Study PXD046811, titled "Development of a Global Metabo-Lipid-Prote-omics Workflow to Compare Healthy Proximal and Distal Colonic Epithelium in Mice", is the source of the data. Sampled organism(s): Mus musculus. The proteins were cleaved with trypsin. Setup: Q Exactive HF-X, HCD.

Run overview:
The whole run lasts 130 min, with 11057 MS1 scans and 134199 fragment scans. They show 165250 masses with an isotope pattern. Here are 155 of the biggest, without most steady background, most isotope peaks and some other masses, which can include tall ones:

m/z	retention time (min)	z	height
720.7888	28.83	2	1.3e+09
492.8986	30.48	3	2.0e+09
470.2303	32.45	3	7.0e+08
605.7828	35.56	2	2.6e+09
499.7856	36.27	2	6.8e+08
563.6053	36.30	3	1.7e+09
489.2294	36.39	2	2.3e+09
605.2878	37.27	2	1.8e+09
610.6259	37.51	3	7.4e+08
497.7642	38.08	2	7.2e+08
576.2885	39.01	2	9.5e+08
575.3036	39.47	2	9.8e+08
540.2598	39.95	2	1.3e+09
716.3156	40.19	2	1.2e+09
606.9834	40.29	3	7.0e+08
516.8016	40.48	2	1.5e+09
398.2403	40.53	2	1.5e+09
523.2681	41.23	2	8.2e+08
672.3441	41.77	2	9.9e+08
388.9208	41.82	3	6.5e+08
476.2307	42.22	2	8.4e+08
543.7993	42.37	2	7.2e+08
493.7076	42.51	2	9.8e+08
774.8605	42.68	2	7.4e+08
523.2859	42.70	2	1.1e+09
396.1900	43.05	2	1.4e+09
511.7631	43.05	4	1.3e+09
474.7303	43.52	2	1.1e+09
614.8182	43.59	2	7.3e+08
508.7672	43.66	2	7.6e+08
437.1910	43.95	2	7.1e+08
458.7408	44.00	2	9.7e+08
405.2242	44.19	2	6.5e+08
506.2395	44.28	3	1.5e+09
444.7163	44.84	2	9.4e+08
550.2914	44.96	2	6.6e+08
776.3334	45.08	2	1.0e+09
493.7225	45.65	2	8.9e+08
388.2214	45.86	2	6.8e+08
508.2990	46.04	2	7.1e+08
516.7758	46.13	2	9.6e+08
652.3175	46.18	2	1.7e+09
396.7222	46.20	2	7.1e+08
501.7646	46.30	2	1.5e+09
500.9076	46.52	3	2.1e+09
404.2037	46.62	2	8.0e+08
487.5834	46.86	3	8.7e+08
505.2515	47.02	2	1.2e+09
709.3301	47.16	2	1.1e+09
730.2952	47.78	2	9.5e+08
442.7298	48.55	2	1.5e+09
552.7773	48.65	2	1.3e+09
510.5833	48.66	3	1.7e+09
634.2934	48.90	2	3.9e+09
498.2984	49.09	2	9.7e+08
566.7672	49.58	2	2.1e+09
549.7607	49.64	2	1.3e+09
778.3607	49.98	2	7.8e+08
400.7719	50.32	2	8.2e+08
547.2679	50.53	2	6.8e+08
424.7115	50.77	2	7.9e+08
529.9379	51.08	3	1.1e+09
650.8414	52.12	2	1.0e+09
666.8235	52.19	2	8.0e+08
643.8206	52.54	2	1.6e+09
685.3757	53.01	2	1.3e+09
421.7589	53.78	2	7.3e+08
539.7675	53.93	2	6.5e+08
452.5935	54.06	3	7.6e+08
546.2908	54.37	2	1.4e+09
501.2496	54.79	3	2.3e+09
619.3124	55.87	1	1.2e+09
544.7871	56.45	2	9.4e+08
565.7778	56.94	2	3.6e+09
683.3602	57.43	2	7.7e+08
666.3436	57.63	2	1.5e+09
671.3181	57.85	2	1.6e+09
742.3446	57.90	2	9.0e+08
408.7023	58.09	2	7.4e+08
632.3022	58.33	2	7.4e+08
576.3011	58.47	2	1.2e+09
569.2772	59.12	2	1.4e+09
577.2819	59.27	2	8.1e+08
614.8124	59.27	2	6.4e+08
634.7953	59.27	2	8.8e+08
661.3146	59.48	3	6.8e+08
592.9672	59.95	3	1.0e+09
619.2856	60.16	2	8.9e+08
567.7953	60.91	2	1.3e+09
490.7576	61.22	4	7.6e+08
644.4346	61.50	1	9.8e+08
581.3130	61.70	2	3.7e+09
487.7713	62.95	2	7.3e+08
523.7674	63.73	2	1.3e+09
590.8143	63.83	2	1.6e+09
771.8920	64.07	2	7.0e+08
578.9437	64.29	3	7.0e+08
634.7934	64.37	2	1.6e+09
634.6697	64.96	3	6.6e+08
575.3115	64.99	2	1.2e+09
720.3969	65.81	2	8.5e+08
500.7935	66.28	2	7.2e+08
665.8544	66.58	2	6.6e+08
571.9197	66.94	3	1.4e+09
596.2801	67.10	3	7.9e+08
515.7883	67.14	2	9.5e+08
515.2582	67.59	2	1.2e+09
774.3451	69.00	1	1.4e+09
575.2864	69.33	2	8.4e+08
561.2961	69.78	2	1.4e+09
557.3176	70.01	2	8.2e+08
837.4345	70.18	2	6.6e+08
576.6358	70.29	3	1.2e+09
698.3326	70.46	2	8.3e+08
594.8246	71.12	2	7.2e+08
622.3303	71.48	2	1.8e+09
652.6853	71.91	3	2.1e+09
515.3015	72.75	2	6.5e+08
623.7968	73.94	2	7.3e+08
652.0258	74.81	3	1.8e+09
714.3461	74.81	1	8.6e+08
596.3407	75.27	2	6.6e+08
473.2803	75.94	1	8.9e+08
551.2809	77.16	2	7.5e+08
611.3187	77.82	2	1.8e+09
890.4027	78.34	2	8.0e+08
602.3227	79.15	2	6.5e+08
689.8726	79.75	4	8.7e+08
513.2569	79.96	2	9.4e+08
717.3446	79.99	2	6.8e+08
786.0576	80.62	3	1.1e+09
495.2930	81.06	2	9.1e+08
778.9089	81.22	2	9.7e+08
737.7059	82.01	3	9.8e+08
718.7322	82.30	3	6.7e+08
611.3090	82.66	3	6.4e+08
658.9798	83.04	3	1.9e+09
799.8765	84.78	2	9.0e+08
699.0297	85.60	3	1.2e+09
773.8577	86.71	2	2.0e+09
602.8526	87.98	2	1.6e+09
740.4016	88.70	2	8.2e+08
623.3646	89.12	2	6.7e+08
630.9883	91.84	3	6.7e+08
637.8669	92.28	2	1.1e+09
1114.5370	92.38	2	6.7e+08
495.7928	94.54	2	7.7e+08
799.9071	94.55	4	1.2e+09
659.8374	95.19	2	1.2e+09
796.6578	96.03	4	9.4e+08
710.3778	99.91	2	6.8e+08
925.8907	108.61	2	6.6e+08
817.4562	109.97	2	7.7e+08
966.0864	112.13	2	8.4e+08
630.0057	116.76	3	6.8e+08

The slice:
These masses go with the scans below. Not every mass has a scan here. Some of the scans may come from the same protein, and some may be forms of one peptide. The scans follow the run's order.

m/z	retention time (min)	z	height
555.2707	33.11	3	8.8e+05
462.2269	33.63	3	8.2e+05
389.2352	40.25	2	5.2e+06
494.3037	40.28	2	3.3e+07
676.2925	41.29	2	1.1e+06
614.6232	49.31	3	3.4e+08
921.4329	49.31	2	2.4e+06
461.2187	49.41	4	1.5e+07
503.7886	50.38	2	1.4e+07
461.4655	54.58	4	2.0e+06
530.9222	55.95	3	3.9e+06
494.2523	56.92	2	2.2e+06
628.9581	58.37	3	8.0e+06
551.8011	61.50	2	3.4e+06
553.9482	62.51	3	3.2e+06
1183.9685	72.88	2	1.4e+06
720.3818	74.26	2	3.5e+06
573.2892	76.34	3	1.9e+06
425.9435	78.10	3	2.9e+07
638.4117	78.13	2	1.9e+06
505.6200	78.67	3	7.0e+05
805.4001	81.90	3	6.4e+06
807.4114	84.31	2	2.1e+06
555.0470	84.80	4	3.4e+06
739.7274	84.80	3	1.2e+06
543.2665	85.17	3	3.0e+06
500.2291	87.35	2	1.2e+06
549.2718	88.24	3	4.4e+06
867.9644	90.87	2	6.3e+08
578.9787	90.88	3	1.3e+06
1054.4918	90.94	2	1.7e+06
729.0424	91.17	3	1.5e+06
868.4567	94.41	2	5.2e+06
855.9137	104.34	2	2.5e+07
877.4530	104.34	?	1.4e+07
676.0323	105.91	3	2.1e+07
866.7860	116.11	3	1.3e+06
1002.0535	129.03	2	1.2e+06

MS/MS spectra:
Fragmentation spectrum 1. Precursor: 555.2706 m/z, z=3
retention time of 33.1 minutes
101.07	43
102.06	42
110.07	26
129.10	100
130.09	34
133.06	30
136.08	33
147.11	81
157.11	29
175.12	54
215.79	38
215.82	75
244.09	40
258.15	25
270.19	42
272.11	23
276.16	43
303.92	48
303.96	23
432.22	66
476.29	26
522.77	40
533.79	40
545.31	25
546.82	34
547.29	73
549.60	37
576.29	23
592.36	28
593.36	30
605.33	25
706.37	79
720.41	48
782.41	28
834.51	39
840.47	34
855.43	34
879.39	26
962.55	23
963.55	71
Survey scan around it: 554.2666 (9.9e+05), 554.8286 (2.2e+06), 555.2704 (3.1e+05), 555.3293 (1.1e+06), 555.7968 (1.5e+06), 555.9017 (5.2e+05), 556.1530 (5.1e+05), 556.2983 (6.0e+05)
Rank 1: C[+57.0215]KQ[-17.0265]LESTQTESNKK - 25% / C[+57.0215]KQLESTQ[-17.0265]TESNKK - 5%
The doubt is over which residue is modified.
Annotation (best match): 129.10 y1-H2O, 147.11 y1, 706.37 y6, 101.07 imm. Q, 102.06 imm. E, 130.09 y1-NH3, 476.29 y4, 605.33 y5, 272.11 b2-NH3

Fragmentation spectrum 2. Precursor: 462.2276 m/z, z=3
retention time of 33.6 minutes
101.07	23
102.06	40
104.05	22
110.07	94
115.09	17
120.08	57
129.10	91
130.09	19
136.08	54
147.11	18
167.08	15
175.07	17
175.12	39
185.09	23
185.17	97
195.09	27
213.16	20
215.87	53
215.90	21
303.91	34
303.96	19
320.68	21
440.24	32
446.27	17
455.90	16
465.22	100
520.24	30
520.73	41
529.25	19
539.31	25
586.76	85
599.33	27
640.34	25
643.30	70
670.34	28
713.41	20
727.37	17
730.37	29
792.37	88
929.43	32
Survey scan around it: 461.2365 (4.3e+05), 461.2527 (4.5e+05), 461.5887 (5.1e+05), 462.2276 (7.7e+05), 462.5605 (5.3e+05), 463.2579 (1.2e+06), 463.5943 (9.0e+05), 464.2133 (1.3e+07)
Rank 1: VIDQHGC[+57.0215]ESIAR - 99%
Annotation: 465.22 y8++, 185.17 a2, 110.07 imm. H, 792.37 y7, 586.76 y10++, 643.30 y11++, 520.73 y9-NH3++, 102.06 imm. E, 175.12 y1, 929.43 y8, 520.24 y9-H2O++, 195.09 int HG, 101.07 imm. Q, 213.16 b2, 529.25 y9++, 446.27 y4
Likely also present: RQVQSLMVHQR [z=3] - 440.24 y3, 539.31 y4, 599.33 b5, 670.34 y5

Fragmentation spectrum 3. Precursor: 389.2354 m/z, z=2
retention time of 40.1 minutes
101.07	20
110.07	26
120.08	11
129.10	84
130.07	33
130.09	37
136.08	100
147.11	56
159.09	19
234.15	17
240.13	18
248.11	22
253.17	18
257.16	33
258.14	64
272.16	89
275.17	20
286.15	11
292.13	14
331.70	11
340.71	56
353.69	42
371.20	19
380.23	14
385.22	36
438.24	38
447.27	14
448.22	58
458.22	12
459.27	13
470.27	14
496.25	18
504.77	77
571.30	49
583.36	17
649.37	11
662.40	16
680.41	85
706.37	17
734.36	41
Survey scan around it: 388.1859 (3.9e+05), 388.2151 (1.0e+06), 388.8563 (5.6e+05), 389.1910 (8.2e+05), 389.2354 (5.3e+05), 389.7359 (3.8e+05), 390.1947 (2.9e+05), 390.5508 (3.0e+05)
Rank 1: PPLVHSK - 99%
Annotation: 680.41 y6, 129.10 y1-H2O, 147.11 y1, 340.71 y6++, 130.09 y1-NH3, 110.07 imm. H, 371.20 y3, 234.15 y2, 583.36 y5, 662.40 y6-H2O, 470.27 y4, 447.27 int PLVH, 380.23 precursor-H2O++, 331.70 y6-H2O++

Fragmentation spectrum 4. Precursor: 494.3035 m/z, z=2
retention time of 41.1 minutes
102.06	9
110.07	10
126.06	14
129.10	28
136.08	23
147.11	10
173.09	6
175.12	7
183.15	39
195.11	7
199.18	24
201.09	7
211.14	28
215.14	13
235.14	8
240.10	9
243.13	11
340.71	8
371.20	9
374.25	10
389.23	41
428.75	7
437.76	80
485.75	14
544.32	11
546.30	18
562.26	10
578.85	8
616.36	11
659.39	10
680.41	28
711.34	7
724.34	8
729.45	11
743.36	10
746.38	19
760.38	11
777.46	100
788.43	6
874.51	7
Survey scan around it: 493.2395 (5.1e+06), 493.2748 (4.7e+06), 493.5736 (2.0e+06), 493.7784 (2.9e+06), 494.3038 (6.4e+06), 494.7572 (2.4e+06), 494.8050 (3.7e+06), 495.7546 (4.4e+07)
Relative to scan 3, the neutral mass is about 210.14 Da heavier. The two peak together, so the shorter may have broken off the longer in the ion source. The peaks in common include scan 3's y1, y3, y6 and y6++.
Rank 1: IPPPLVHSK - 99%
Annotation: 777.46 y7, 437.76 y8++, 389.23 y7++, 183.15 a2, 680.41 y6, 129.10 y1-H2O, 211.14 b2, 544.32 int PPLVH, 110.07 imm. H, 147.11 y1, 371.20 y3, 340.71 y6++, 195.11 int PP, 874.51 y8, 428.75 y8-H2O++

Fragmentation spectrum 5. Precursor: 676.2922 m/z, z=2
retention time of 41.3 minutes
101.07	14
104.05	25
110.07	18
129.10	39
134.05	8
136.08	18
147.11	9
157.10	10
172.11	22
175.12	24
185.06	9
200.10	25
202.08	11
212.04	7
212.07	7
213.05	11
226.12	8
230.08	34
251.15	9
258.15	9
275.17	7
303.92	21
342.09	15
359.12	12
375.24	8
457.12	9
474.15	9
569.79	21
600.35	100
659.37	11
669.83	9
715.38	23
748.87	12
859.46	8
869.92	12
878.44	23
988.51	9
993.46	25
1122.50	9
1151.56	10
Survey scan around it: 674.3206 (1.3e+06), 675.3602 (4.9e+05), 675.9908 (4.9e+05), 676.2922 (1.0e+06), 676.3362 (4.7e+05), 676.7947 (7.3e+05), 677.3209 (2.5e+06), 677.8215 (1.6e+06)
Rank 1: DNEDYDPQTVR - 99%
Annotation: 600.35 y5, 230.08 b2, 993.46 y8, 175.12 y1, 878.44 y7, 715.38 y6, 136.08 imm. Y, 342.09 b3-NH3, 101.07 imm. Q, 359.12 b3, 213.05 b2-NH3, 202.08 a2, 1122.50 y9, 474.15 b4, 457.12 b4-NH3, 375.24 y3, 226.12 int PQ, 212.07 b2-H2O

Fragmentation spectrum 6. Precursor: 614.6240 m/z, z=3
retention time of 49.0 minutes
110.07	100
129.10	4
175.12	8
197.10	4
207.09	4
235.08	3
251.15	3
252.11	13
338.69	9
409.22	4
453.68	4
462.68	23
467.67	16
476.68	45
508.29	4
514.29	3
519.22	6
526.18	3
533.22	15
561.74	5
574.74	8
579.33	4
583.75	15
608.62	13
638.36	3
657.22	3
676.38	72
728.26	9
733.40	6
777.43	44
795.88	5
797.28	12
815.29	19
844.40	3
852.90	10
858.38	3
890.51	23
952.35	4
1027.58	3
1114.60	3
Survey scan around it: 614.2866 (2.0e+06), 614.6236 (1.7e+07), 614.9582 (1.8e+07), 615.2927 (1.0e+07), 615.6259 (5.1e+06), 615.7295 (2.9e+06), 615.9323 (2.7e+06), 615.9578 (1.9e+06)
Rank 1: HNNC[+57.0215]MASHLTPAVYAR - 99%
Annotation: 110.07 imm. H, 676.38 y6, 476.68 b8++, 777.43 y7, 890.51 y8, 815.29 b7, 467.67 b8-H2O++, 533.22 b9++, 583.75 b10++, 608.62 precursor-H2O+++, 252.11 b2, 797.28 b7-H2O, 852.90 y15++, 728.26 b6, 338.69 y6++, 574.74 b10-H2O++, 175.12 y1, 795.88 y14++, 579.33 y5, 952.35 b8, 409.22 y3, 508.29 y4, 251.15 int HL, 526.18 b4, 235.08 b2-NH3, 514.29 y9++, 1027.58 y9, 1114.60 y10, 657.22 b5

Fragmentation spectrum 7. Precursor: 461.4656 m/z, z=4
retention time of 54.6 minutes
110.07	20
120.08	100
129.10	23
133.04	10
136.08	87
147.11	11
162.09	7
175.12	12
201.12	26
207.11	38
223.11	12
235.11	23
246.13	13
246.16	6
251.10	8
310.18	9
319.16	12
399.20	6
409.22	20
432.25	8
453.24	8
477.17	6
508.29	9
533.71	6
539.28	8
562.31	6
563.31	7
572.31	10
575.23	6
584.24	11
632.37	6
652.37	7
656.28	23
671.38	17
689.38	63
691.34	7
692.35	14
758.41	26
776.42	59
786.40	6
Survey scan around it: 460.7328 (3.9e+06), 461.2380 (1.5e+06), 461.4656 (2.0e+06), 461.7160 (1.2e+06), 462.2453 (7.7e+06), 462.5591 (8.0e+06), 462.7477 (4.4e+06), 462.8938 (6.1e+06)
Compared with scan 6, the neutral mass is about 0.98 Da heavier. The peaks in common include that scan's y1, y3 and y4. Moved by the same mass, divided by the ion's charge: scan 6's b8++ to 477.17, b9++ to 533.71, b10++ to 584.24.
Rank 1: HN[+0.9840]NC[+57.0215]MASHLTPAVYAR - 50% / HNN[+0.9840]C[+57.0215]MASHLTPAVYAR - 30%
The doubt is over which residue is modified.
Annotation (best match): 136.08 imm. Y, 110.07 imm. H, 409.22 y3, 175.12 y1, 584.24 b10++, 133.04 imm. C(cam), 508.29 y4, 477.17 b8++, 246.16 y2, 575.23 b10-H2O++, 533.71 b9++

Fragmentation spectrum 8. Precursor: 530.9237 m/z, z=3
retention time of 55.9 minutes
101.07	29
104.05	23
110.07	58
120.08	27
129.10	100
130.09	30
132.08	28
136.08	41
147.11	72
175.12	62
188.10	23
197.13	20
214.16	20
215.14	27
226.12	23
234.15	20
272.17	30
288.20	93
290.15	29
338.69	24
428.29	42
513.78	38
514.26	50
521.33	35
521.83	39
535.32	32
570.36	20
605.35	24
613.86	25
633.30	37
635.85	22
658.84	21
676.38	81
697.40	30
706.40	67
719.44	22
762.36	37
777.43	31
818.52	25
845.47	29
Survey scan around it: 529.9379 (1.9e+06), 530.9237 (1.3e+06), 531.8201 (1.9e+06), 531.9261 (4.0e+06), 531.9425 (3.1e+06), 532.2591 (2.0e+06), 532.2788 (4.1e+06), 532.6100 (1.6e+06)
Relative to scan 6, the neutral mass is about 251.10 Da lighter. The peaks in common include that scan's y1, y6, y6++ and y7.
Rank 1: NC[+57.0215]MASHLTPAVYAR - 70%
Annotation: 676.38 y6, 175.12 y1, 110.07 imm. H, 136.08 imm. Y, 777.43 y7, 338.69 y6++, 104.05 imm. M, 658.84 y12++

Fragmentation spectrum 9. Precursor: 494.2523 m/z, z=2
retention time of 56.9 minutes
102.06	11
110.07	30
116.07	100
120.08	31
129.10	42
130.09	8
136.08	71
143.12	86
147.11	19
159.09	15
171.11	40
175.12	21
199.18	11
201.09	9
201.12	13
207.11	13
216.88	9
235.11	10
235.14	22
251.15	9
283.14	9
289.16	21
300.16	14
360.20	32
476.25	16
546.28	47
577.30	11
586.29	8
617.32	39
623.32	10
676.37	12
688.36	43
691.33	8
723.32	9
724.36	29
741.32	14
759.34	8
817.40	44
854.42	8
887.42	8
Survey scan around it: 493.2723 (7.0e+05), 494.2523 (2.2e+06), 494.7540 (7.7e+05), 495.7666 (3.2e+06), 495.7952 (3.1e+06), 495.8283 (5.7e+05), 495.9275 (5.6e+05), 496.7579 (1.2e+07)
Rank 1: GIEAAWAGGR - 99%
Annotation: 143.12 a2, 546.28 y5, 817.40 y8, 688.36 y7, 171.11 b2, 617.32 y6, 360.20 y4, 175.12 y1, 289.16 y3, 159.09 imm. W, 300.16 b3, 102.06 imm. E, 201.09 int EA

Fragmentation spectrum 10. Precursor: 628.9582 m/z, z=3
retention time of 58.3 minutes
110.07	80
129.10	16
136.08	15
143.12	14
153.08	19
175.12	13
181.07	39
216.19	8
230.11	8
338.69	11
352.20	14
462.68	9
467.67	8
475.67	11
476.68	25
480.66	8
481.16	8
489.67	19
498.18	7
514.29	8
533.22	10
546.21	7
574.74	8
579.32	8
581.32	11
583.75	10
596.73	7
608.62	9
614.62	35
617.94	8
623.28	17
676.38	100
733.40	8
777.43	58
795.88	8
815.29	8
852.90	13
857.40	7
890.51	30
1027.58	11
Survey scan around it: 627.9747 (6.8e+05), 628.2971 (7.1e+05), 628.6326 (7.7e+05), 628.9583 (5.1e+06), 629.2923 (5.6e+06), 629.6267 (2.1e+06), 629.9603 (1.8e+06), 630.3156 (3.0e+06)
Compared with scan 6, the neutral mass is about 43.00 Da heavier. Shared peaks include scan 6's y6, y6++, y7, y8, y9, y9++, y14++ and y15++. Shifted by that mass, divided by the ion's charge: scan 6's b8++ to 498.18.
Rank 1: [+43.0058]-HNNC[+57.0215]MASHLTPAVYAR - 90%
Annotation: 676.38 y6, 110.07 imm. H, 777.43 y7, 181.07 b1, 890.51 y8, 489.67 b8-NH3++, 153.08 a1, 623.28 precursor-NH3+++, 136.08 imm. Y, 352.20 int HLT, 852.90 y15++, 175.12 y1, 338.69 y6++, 1027.58 y9, 579.32 y5, 514.29 y9++, 795.88 y14++, 498.18 b8++, 596.73 b10-NH3++, 546.21 b9-NH3++

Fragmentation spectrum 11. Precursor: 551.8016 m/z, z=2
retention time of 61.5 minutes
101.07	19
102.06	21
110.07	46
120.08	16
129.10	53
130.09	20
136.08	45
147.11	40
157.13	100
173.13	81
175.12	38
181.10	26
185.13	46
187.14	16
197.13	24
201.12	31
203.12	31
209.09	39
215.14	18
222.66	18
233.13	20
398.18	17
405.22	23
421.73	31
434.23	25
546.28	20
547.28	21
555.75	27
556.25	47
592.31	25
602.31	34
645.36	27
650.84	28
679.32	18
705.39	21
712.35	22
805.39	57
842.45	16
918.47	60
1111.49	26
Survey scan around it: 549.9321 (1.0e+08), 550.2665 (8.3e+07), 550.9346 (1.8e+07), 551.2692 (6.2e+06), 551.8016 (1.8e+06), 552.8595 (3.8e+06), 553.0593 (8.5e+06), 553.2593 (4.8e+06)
Rank 1: AILC[+57.0215]NDGLVK - 90%
Annotation: 157.13 a2, 918.47 y8, 805.39 y7, 129.10 y1-H2O, 185.13 b2, 147.11 y1, 645.36 y6, 130.09 y1-NH3

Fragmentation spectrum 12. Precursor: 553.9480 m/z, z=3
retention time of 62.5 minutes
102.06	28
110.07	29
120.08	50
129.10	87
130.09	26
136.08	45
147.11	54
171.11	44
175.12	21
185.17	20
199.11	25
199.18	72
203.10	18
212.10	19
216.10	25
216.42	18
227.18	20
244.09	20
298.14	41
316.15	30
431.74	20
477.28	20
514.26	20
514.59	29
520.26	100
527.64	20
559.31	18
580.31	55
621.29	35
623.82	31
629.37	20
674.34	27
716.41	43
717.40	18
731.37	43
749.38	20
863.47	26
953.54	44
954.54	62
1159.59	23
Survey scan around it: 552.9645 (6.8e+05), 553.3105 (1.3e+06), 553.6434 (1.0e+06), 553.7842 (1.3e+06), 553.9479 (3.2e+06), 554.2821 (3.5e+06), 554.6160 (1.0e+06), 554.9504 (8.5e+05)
Rank 1: TPNTSPAELKDMVEK - 99%
Annotation: 520.26 b10++, 129.10 y1-H2O, 580.31 y10++, 147.11 y1, 171.11 a2, 731.37 y13++, 298.14 int PAE, 621.29 y5, 623.82 y11++, 102.06 imm. E, 674.34 y12++, 130.09 y1-NH3, 199.11 b2, 1159.59 y10, 431.74 y7++, 749.38 y6

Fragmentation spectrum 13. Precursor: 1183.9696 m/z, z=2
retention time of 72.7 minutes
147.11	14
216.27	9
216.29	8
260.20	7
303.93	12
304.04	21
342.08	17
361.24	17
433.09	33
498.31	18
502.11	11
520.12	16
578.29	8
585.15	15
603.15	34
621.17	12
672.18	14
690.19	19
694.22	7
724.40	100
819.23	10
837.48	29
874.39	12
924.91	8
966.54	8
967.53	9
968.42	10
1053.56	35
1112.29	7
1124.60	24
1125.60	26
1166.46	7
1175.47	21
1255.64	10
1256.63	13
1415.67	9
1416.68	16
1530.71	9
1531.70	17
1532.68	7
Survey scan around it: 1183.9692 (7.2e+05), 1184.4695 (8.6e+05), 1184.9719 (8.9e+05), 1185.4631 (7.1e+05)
Rank 1: C[+39.9949]C[+57.0215]ESTSEDC[+57.0215]MASELPEHTIK - 90%
Annotation: 724.40 y6, 1053.56 y9, 603.15 b5-H2O, 433.09 b3, 837.48 y7, 1125.60 y10 isotope, 1124.60 y10, 304.04 b2, 1175.47 precursor-NH3++, 690.19 b6-H2O, 498.31 y4, 361.24 y3, 520.12 b4, 147.11 y1, 1256.63 y11 isotope, 621.17 b5, 502.11 b4-H2O, 1255.64 y11, 819.23 b7-H2O, 1415.67 y12, 1530.71 y13, 966.54 y8, 578.29 int PEHTI, 260.20 y2, 1112.29 b9

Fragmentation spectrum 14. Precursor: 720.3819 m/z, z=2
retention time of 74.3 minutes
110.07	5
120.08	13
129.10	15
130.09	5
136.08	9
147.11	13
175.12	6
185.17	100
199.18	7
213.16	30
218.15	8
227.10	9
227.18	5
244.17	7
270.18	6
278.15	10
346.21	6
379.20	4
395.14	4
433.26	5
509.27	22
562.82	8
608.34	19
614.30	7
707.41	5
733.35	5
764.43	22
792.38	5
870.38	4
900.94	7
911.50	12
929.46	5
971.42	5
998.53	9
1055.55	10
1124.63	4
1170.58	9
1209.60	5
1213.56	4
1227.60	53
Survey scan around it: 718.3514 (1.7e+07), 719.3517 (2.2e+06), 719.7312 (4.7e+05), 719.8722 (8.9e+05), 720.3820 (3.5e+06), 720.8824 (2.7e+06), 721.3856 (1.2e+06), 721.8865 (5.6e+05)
Rank 1: VIGN[+0.9840]GSFGVVYQAK - 99%
Annotation: 185.17 a2, 1227.60 y12, 213.16 b2, 764.43 y7, 509.27 y4, 608.34 y5, 129.10 y1-H2O, 120.08 imm. F, 147.11 y1, 911.50 y8, 1055.55 y10, 136.08 imm. Y, 998.53 y9, 1170.58 y11, 218.15 y2, 614.30 y12++, 346.21 y3, 270.18 b3, 130.09 y1-NH3, 733.35 b8, 1209.60 y12-H2O, 707.41 y6

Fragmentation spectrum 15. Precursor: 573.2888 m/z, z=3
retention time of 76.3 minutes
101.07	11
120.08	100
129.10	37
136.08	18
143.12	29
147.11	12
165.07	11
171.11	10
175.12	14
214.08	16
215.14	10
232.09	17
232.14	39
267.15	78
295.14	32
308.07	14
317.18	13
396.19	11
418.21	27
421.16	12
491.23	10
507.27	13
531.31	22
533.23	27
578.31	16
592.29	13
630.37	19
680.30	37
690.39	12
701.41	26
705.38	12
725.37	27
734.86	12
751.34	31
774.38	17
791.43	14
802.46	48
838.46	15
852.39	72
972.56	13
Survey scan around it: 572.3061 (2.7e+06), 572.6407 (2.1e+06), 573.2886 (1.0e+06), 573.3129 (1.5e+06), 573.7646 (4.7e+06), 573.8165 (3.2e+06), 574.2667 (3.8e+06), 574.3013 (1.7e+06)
Rank 1: no confident match
Part of the spectrum fits: SSGLTAVWVAR [z=2] - 175.12 y1, 232.09 b3, 531.31 y4, 630.37 y5, 701.41 y6, 802.46 y7, 972.56 y9

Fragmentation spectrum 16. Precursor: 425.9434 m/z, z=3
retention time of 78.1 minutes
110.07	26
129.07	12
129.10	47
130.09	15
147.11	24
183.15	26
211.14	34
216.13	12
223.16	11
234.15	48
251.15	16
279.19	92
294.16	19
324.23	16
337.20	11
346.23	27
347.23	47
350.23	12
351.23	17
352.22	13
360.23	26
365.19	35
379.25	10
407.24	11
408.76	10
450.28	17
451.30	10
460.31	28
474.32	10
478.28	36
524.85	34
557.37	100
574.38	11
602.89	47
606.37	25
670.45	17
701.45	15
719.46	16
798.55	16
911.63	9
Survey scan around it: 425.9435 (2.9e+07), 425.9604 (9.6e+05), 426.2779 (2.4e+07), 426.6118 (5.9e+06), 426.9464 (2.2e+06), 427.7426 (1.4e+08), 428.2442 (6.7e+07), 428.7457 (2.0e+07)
Rank 1: AGVHIKLPLLSK - 99%
Annotation: 557.37 y5, 279.19 y5++, 234.15 y2, 129.10 y1-H2O, 347.23 y3, 602.89 y11++, 478.28 b5, 365.19 b4, 524.85 y9++, 211.14 int LP, 460.31 y4, 110.07 imm. H, 183.15 int LP-CO, 360.23 b7++, 606.37 b6, 147.11 y1, 294.16 int GVH, 450.28 a5, 351.23 b7-H2O++, 670.45 y6, 324.23 int LPL, 798.55 y7, 251.15 int HI, 719.46 b7, 701.45 b7-H2O, 130.09 y1-NH3, 129.07 b2, 216.13 y2-H2O, 350.23 y9+++, 223.16 int HI-CO, 574.38 y10++, 407.24 int GVHI, 337.20 a4, 408.76 b8++, 379.25 int HIK, 911.63 y8

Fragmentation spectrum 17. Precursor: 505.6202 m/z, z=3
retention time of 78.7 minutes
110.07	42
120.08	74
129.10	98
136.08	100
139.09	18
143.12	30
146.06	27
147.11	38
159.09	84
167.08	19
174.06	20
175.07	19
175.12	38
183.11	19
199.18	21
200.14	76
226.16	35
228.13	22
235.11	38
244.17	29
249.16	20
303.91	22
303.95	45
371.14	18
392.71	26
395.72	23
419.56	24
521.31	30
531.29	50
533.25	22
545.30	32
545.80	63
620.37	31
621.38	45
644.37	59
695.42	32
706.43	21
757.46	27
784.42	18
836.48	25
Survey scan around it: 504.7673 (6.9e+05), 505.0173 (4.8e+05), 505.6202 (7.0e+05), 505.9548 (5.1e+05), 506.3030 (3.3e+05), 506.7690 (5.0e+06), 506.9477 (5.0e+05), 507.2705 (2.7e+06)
Rank 1: DNRFPKILENLR - 90%
Annotation: 120.08 imm. F, 644.37 y5, 531.29 y4, 175.12 y1, 757.46 y6, 533.25 b4

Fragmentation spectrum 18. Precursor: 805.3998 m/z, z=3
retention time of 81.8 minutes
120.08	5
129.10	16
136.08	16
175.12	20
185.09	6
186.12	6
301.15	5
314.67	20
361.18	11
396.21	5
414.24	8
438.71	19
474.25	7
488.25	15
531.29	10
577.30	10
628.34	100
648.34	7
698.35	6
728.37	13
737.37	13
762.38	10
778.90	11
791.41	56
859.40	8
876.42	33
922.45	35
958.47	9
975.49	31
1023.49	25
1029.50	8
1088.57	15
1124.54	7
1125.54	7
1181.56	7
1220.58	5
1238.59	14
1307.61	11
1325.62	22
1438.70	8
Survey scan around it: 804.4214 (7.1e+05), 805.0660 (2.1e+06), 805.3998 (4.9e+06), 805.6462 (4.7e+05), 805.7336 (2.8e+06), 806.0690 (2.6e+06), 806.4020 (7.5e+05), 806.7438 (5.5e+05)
Rank 1: no confident match

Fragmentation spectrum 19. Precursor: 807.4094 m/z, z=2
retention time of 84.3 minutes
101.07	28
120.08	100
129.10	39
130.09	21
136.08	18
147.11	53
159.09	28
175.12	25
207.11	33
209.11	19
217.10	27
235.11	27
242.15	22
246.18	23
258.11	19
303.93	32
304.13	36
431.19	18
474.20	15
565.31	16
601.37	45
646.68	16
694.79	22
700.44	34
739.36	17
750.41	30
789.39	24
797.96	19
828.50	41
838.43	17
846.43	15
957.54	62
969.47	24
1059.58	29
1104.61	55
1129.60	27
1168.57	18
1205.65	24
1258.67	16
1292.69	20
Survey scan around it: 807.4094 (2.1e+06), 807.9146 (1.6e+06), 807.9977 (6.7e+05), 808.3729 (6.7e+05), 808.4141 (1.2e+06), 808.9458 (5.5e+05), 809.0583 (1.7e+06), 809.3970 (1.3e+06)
Rank 1: FSSSTFEQVNQLVK - 99%
Annotation: 120.08 imm. F, 957.54 y8, 1104.61 y9, 147.11 y1, 601.37 y5, 828.50 y7, 129.10 y1-H2O, 304.13 b3-H2O, 700.44 y6, 207.11 a2, 101.07 imm. Q, 217.10 b2-H2O, 235.11 b2, 1205.65 y10, 246.18 y2, 242.15 int QL, 130.09 y1-NH3, 1292.69 y11, 258.11 int EQ

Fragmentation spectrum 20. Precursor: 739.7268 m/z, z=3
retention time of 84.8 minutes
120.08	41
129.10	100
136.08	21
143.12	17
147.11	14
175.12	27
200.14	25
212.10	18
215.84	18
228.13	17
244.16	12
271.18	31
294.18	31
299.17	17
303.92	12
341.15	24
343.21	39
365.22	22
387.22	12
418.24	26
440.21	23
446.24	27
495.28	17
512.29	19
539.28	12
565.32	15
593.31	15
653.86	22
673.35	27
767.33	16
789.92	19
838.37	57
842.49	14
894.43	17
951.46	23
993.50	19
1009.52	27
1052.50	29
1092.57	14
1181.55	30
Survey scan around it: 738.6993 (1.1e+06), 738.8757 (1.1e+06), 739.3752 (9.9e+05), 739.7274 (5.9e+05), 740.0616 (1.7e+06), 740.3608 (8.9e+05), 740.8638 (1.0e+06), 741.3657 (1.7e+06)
Rank 1: AKPNEVVFLDDFGSNLKPAR - 90%
Annotation: 120.08 imm. F, 343.21 y3, 1009.52 y18++, 673.35 y18+++, 175.12 y1, 200.14 b2, 341.15 int PNE, 440.21 int PNEV, 789.92 y14++, 495.28 y9++, 842.49 y8, 539.28 int PNEVV
Likely also present: SSLVVVGQEYLER [z=2] - 387.22 b4, 894.43 y7, 993.50 y8, 1092.57 y9

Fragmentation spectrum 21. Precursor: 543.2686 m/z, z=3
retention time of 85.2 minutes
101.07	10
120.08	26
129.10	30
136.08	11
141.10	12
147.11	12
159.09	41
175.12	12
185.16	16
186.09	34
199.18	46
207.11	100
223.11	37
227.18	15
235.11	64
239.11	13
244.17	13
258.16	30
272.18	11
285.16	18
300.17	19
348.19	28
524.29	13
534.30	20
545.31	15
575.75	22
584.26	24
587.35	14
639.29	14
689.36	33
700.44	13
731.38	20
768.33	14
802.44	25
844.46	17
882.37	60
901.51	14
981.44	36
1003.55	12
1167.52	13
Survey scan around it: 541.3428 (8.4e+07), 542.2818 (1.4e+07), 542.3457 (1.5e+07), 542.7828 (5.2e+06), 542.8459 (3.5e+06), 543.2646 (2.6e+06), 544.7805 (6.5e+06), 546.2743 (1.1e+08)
Rank 1: SFLIWVNEEDHT[-18.0106]R - 55% / SFLIWVNEED[-18.0106]HTR - 20% / SFLIWVNEE[-18.0106]DHTR - 10%
The doubt is over which residue is modified.
Annotation (best match): 207.11 a2, 235.11 b2, 882.37 y7, 199.18 int LI-CO, 159.09 imm. W, 981.44 y8, 348.19 b3, 120.08 imm. F, 584.26 y9++, 575.75 y9-NH3++, 300.17 int IW, 227.18 int LI, 639.29 y5, 768.33 y6, 1167.52 y9, 175.12 y1, 272.18 int IW-CO

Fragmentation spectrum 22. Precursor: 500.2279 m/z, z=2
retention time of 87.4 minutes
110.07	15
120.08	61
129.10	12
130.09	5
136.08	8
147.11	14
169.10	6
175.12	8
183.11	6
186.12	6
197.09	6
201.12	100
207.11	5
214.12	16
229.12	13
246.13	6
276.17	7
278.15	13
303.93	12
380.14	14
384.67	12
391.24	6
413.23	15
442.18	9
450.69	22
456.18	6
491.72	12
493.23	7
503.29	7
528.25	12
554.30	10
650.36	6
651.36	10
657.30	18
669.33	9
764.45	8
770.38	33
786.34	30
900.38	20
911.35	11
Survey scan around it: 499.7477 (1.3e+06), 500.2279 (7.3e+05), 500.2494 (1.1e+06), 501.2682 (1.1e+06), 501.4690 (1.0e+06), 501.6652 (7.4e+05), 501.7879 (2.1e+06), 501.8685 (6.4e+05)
Rank 1: VNEEDHTR - 99%
Annotation: 786.34 y6, 450.69 y7++, 900.38 y7, 657.30 y5, 214.12 b2, 110.07 imm. H, 413.23 y3, 491.72 precursor-NH3++, 528.25 y4, 384.67 y6-H2O++, 442.18 y7-NH3++, 175.12 y1, 276.17 y2, 197.09 b2-NH3, 186.12 a2

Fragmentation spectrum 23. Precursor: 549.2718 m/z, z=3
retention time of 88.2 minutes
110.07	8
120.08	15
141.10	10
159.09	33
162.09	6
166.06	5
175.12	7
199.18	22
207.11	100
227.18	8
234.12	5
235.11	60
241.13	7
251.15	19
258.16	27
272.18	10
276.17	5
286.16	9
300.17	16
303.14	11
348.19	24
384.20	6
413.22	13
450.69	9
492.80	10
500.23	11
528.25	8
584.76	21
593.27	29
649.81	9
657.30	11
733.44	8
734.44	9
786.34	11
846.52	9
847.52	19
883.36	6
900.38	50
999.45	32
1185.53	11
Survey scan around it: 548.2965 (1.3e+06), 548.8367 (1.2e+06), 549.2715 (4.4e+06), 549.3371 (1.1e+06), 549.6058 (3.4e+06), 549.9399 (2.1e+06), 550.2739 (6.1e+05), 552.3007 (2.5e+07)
Against scan 22, this peptide measures about 646.35 Da heavier. Recurring here: that scan's y1, y2, y4, y5, y6, y7 and y7++.
Rank 1: SFLIWVNEEDHTR - 99%
Annotation: 235.11 b2, 900.38 y7, 159.09 imm. W, 999.45 y8, 593.27 y9++, 258.16 int WV-CO, 348.19 b3, 199.18 int LI-CO, 584.76 y9-NH3++, 300.17 int IW, 120.08 imm. F, 1185.53 y9, 657.30 y5, 786.34 y6, 500.23 y8++, 272.18 int IW-CO, 450.69 y7++, 286.16 int WV, 649.81 y10++, 110.07 imm. H, 528.25 y4, 227.18 int LI, 175.12 y1, 883.36 y7-NH3, 276.17 y2

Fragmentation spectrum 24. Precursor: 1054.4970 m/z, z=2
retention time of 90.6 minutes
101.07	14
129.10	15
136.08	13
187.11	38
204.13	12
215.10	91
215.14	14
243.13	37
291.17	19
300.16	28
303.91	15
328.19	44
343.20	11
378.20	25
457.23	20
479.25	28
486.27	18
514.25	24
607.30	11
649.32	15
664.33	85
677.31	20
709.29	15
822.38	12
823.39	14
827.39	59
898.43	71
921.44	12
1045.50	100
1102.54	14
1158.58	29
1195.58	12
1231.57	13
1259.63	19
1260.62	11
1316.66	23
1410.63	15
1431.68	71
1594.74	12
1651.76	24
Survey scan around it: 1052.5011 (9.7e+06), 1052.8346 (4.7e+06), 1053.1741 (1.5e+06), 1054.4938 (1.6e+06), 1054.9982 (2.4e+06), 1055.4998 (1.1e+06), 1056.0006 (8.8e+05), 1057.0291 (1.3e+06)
Rank 1: DVLEGYN[+0.9840]GTIFAYGQTSSGK - 99%
Annotation: 1045.50 y10, 215.10 b2, 664.33 y7, 898.43 y9, 1431.68 y14, 827.39 y8, 328.19 b3, 187.11 a2, 243.13 int LE, 1158.58 y11, 300.16 int LEG, 479.25 y5, 378.20 y4, 1651.76 y16, 514.25 b5, 1316.66 y13, 457.23 b4, 677.31 b6, 1259.63 y12, 291.17 y3, 649.32 a6, 129.10 y1-H2O, 215.14 int TI, 101.07 imm. Q, 136.08 imm. Y, 204.13 y2, 1594.74 y15, 607.30 y6

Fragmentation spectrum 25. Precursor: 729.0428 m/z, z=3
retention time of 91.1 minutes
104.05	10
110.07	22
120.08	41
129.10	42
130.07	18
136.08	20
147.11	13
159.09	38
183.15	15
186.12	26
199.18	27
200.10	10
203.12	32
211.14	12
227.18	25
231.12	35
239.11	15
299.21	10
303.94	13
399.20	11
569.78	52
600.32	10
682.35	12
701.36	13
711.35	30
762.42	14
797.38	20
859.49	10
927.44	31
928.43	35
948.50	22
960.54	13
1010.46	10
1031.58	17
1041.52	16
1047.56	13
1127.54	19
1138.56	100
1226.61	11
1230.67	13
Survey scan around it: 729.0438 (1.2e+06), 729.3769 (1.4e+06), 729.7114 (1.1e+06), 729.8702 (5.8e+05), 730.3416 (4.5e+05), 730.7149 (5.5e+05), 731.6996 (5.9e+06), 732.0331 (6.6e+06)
Rank 1: GKITFSQWVPLMDESYRK - 99%
Annotation: 1138.56 y9, 569.78 y9++, 129.10 y1-H2O, 120.08 imm. F, 159.09 imm. W, 928.43 y7, 186.12 b2, 948.50 b8, 797.38 y6, 136.08 imm. Y, 1041.52 y8, 183.15 int PL-CO, 762.42 b7, 147.11 y1, 1047.56 b9, 211.14 int PL, 682.35 y5, 299.21 b3, 104.05 imm. M
Likely also present: ILAQATSDLVNAIK [z=2] - 227.18 b2, 859.49 y8, 960.54 y9, 1031.58 y10, 1230.67 y12

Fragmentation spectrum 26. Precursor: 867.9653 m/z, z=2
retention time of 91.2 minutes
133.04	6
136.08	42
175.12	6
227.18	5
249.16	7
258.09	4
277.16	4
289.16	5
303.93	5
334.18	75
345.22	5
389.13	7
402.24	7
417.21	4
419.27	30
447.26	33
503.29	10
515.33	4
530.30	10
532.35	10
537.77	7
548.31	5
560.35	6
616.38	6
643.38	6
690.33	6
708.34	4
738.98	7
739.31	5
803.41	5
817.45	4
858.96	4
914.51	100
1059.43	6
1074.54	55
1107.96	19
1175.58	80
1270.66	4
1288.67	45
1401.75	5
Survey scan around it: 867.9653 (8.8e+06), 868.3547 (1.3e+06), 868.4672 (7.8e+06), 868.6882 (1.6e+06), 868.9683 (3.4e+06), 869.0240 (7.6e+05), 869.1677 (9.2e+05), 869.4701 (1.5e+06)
Rank 1: LGYILTC[+57.0215]PSNLGTGLR - 99%
Annotation: 914.51 y9, 1175.58 y11, 334.18 b3, 1074.54 y10, 1288.67 y12, 136.08 imm. Y, 447.26 b4, 419.27 a4, 503.29 y5, 532.35 a5, 537.77 y10++, 249.16 int YI-CO, 175.12 y1, 133.04 imm. C(cam), 643.38 b6-H2O, 560.35 b5, 616.38 y6, 345.22 y3, 227.18 int IL, 803.41 b7-H2O, 1401.75 y13, 817.45 y8, 277.16 int YI, 1270.66 y12-H2O, 258.09 int C[+57.0215]P, 858.96 precursor-H2O++

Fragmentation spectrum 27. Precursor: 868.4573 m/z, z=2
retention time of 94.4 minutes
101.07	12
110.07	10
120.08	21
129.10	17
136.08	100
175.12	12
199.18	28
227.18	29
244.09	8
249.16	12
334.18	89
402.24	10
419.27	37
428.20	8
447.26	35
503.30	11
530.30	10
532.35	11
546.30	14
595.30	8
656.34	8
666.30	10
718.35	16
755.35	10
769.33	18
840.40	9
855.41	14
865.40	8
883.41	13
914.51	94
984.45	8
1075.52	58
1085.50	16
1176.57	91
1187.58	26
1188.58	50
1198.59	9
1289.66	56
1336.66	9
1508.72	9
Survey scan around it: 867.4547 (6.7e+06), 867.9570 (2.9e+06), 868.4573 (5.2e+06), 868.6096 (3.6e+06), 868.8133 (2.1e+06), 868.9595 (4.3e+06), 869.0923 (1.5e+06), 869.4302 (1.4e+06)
Relative to scan 26, the neutral mass is about 0.98 Da heavier. The peaks in common include scan 26's b3, b4, y1 and y5. Moved by the same mass: scan 26's y10 to 1075.52, y11 to 1176.57, y12 to 1289.66.
Rank 1: LGYILTC[+57.0215]PSN[+0.9840]LGTGLR - 75%
Annotation: 136.08 imm. Y, 1176.57 y11, 334.18 b3, 1075.52 y10, 1289.66 y12, 419.27 a4, 447.26 b4, 227.18 int IL, 199.18 int IL-CO, 175.12 y1, 503.30 y5

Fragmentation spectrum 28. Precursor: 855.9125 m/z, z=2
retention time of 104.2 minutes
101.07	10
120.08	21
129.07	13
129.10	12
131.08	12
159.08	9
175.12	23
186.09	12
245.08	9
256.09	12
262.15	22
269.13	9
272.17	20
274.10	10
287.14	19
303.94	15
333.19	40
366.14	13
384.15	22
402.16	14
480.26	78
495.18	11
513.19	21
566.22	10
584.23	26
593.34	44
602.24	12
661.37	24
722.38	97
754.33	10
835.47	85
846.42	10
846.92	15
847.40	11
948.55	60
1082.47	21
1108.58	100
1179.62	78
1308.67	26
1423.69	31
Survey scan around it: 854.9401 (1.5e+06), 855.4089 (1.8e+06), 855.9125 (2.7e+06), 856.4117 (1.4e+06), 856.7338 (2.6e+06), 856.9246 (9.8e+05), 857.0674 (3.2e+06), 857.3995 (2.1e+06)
Rank 1: GAGTDEAC[+57.0215]LIEIFASR isolated at M+1 - 90%
Annotation: 1108.58 y9, 722.38 y6, 835.47 y7, 480.26 y4, 1179.62 y10, 948.55 y8, 593.34 y5, 333.19 y3, 1423.69 y12, 1308.67 y11, 584.23 b7-H2O, 175.12 y1, 262.15 y2, 384.15 b5-H2O, 513.19 b6-H2O, 120.08 imm. F, 287.14 b4, 402.16 b5, 129.07 b2, 131.08 int GT-CO, 602.24 b7, 186.09 b3, 101.07 a2, 245.08 int DE, 269.13 b4-H2O, 159.08 int GT

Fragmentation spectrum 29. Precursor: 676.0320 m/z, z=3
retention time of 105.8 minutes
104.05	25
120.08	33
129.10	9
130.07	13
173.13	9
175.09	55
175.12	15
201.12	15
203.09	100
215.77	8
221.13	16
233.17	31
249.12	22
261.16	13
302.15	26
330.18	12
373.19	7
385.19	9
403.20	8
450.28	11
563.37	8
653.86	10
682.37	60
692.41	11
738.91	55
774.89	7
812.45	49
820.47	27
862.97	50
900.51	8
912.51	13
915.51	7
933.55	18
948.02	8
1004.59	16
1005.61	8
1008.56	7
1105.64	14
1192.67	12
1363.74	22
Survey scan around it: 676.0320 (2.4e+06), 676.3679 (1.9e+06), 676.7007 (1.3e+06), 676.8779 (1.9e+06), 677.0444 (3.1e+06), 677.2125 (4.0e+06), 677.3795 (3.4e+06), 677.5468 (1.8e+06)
Rank 1: MAVTFIGNSTAIQELFKR - 99%
Annotation: 203.09 b2, 682.37 y12++, 175.09 a2, 738.91 y13++, 862.97 y15++, 812.45 y14++, 120.08 imm. F, 233.17 int FI-CO, 820.47 y6, 302.15 b3, 104.05 imm. M, 249.12 int TF, 1363.74 y12, 933.55 y7, 221.13 int TF-CO, 1004.59 y8, 201.12 int VT, 175.12 y1, 1105.64 y9, 912.51 y16++, 261.16 int FI, 1192.67 y10, 692.41 y5, 450.28 y3, 653.86 y11++, 385.19 b4-H2O, 173.13 int VT-CO, 563.37 y4, 948.02 y17++, 403.20 b4

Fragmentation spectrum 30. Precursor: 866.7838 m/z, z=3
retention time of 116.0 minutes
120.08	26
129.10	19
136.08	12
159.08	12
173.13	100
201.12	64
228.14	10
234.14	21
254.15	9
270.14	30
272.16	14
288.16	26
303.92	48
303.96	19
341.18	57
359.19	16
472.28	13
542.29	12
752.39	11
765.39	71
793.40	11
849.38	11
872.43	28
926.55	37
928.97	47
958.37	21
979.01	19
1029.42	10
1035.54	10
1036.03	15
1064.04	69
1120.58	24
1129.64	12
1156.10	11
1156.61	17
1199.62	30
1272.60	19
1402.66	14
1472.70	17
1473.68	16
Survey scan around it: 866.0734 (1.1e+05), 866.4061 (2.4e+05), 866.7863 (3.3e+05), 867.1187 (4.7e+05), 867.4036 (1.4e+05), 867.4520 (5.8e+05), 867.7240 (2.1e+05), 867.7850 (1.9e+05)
Rank 1: SLSALGNVISALAEGSTYVPYRDSK - 99%
Annotation: 173.13 a2, 765.39 y6, 1064.04 y20++, 201.12 b2, 341.18 b4-H2O, 928.97 y17++, 1199.62 y23++, 270.14 b3-H2O, 872.43 y16++, 288.16 b3, 1120.58 y21++, 234.14 y2, 129.10 y1-H2O, 1472.70 y13, 359.19 b4, 272.16 int LSA, 472.28 b5, 136.08 imm. Y, 159.08 int SA, 1156.10 y22++, 793.40 y14++, 254.15 int LSA-H2O

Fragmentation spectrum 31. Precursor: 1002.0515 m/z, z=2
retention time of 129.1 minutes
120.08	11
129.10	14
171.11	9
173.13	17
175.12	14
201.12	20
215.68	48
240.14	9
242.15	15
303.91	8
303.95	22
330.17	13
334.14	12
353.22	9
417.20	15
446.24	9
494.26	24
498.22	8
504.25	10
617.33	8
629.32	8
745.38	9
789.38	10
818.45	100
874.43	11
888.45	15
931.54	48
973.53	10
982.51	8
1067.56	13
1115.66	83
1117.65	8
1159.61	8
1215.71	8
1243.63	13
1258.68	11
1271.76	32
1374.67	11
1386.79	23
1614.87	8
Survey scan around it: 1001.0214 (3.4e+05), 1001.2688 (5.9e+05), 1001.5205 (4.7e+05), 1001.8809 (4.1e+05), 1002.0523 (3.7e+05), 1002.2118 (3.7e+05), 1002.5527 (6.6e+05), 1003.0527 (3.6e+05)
Rank 1: VAAFDLDGVLALPSIAGAFR - 99%
Annotation: 818.45 y8, 1115.66 y11, 931.54 y9, 1271.76 y13, 1386.79 y14, 201.12 int SI, 173.13 int SI-CO, 242.15 b3, 888.45 b9, 175.12 y1, 334.14 int AFD, 120.08 imm. F, 504.25 b5, 789.38 b8, 171.11 b2, 617.33 b6, 1614.87 y16

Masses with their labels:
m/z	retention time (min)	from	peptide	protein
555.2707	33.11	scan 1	C[+57.0215]KQ[-17.0265]LESTQTESNKK (only a guess)	Kif5b, if the peptide is right
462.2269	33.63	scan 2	VIDQHGC[+57.0215]ESIAR	Rilpl1
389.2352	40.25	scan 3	PPLVHSK	Ckmt1 (or a close relative)
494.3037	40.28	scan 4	IPPPLVHSK	Ckmt1
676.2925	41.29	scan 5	DNEDYDPQTVR	Usp9x
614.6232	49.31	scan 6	HNNC[+57.0215]MASHLTPAVYAR	Ckmt1
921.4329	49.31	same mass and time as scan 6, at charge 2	HNNC[+57.0215]MASHLTPAVYAR	Ckmt1
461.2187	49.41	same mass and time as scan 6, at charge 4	HNNC[+57.0215]MASHLTPAVYAR	Ckmt1
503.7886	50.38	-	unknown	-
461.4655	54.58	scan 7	HN[+0.9840]NC[+57.0215]MASHLTPAVYAR (site uncertain)	Ckmt1
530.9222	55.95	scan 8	NC[+57.0215]MASHLTPAVYAR (uncertain)	Ckmt1, if the peptide is right
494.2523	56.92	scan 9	GIEAAWAGGR	Hemk2
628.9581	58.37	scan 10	[+43.0058]-HNNC[+57.0215]MASHLTPAVYAR	Ckmt1
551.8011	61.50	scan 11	AILC[+57.0215]NDGLVK	Galectin (E9QAC6)
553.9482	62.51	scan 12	TPNTSPAELKDMVEK	Gc
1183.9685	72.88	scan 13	C[+39.9949]C[+57.0215]ESTSEDC[+57.0215]MASELPEHTIK	Gc
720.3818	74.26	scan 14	VIGN[+0.9840]GSFGVVYQAK	Gsk3b
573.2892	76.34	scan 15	unknown	-
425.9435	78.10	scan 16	AGVHIKLPLLSK	Ckmt1
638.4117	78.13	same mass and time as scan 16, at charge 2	AGVHIKLPLLSK	Ckmt1
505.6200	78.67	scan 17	DNRFPKILENLR	Ckmt1
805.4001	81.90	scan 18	unknown	-
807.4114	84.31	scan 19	FSSSTFEQVNQLVK	Gc
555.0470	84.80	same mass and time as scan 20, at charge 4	AKPNEVVFLDDFGSNLKPAR	Ephx2
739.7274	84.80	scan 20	AKPNEVVFLDDFGSNLKPAR	Ephx2
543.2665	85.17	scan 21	SFLIWVNEEDHT[-18.0106]R (site uncertain)	Ckmt1
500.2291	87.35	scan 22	VNEEDHTR	Ckmt1
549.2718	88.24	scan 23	SFLIWVNEEDHTR	Ckmt1
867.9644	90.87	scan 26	LGYILTC[+57.0215]PSNLGTGLR	Ckmt1 (or a close relative)
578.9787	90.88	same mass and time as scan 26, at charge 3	LGYILTC[+57.0215]PSNLGTGLR	Ckmt1 (or a close relative)
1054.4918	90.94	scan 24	DVLEGYN[+0.9840]GTIFAYGQTSSGK	Kif5b (or a close relative)
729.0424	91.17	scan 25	GKITFSQWVPLMDESYRK	Ephx2
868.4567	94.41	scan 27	LGYILTC[+57.0215]PSN[+0.9840]LGTGLR (uncertain)	Ckmt1 (or a close relative), if the peptide is right
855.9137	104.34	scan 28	GAGTDEAC[+57.0215]LIEIFASR isolated at M+1	-
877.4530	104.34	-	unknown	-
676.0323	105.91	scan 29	MAVTFIGNSTAIQELFKR	Tubb5
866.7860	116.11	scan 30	SLSALGNVISALAEGSTYVPYRDSK	Kif5b
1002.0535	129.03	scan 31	VAAFDLDGVLALPSIAGAFR	Ephx2

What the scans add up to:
- Scans 3, 4, 6, 7, 10, 16, 17, 21, 22, 23 and 26: 8 peptides of Creatine kinase U-type, mitochondrial (Ckmt1, P30275). These scans cover residues 60-75, 258-270, 311-350 and 409-417 of its 418 residues. 2 of the peptides could also come from a close relative. Scans 8 and 27 may belong here too.
- Scans 12, 13 and 19: 3 peptides of Vitamin D-binding protein (Gc, P21614). These scans cover residues 52-65, 265-284 and 430-444 of its 476 residues.
- Scans 20, 25 and 31: 3 peptides of Bifunctional epoxide hydrolase 2 (Ephx2, P34914). These scans cover residues 5-24, 56-73 and 175-194 of its 554 residues.
- Scans 24 and 30: 2 peptides of Kinesin-1 heavy chain (Kif5b, Q61768). These scans cover residues 72-91 and 257-281 of its 963 residues. 1 of the peptides could also come from a close relative. Scan 1 may belong here too.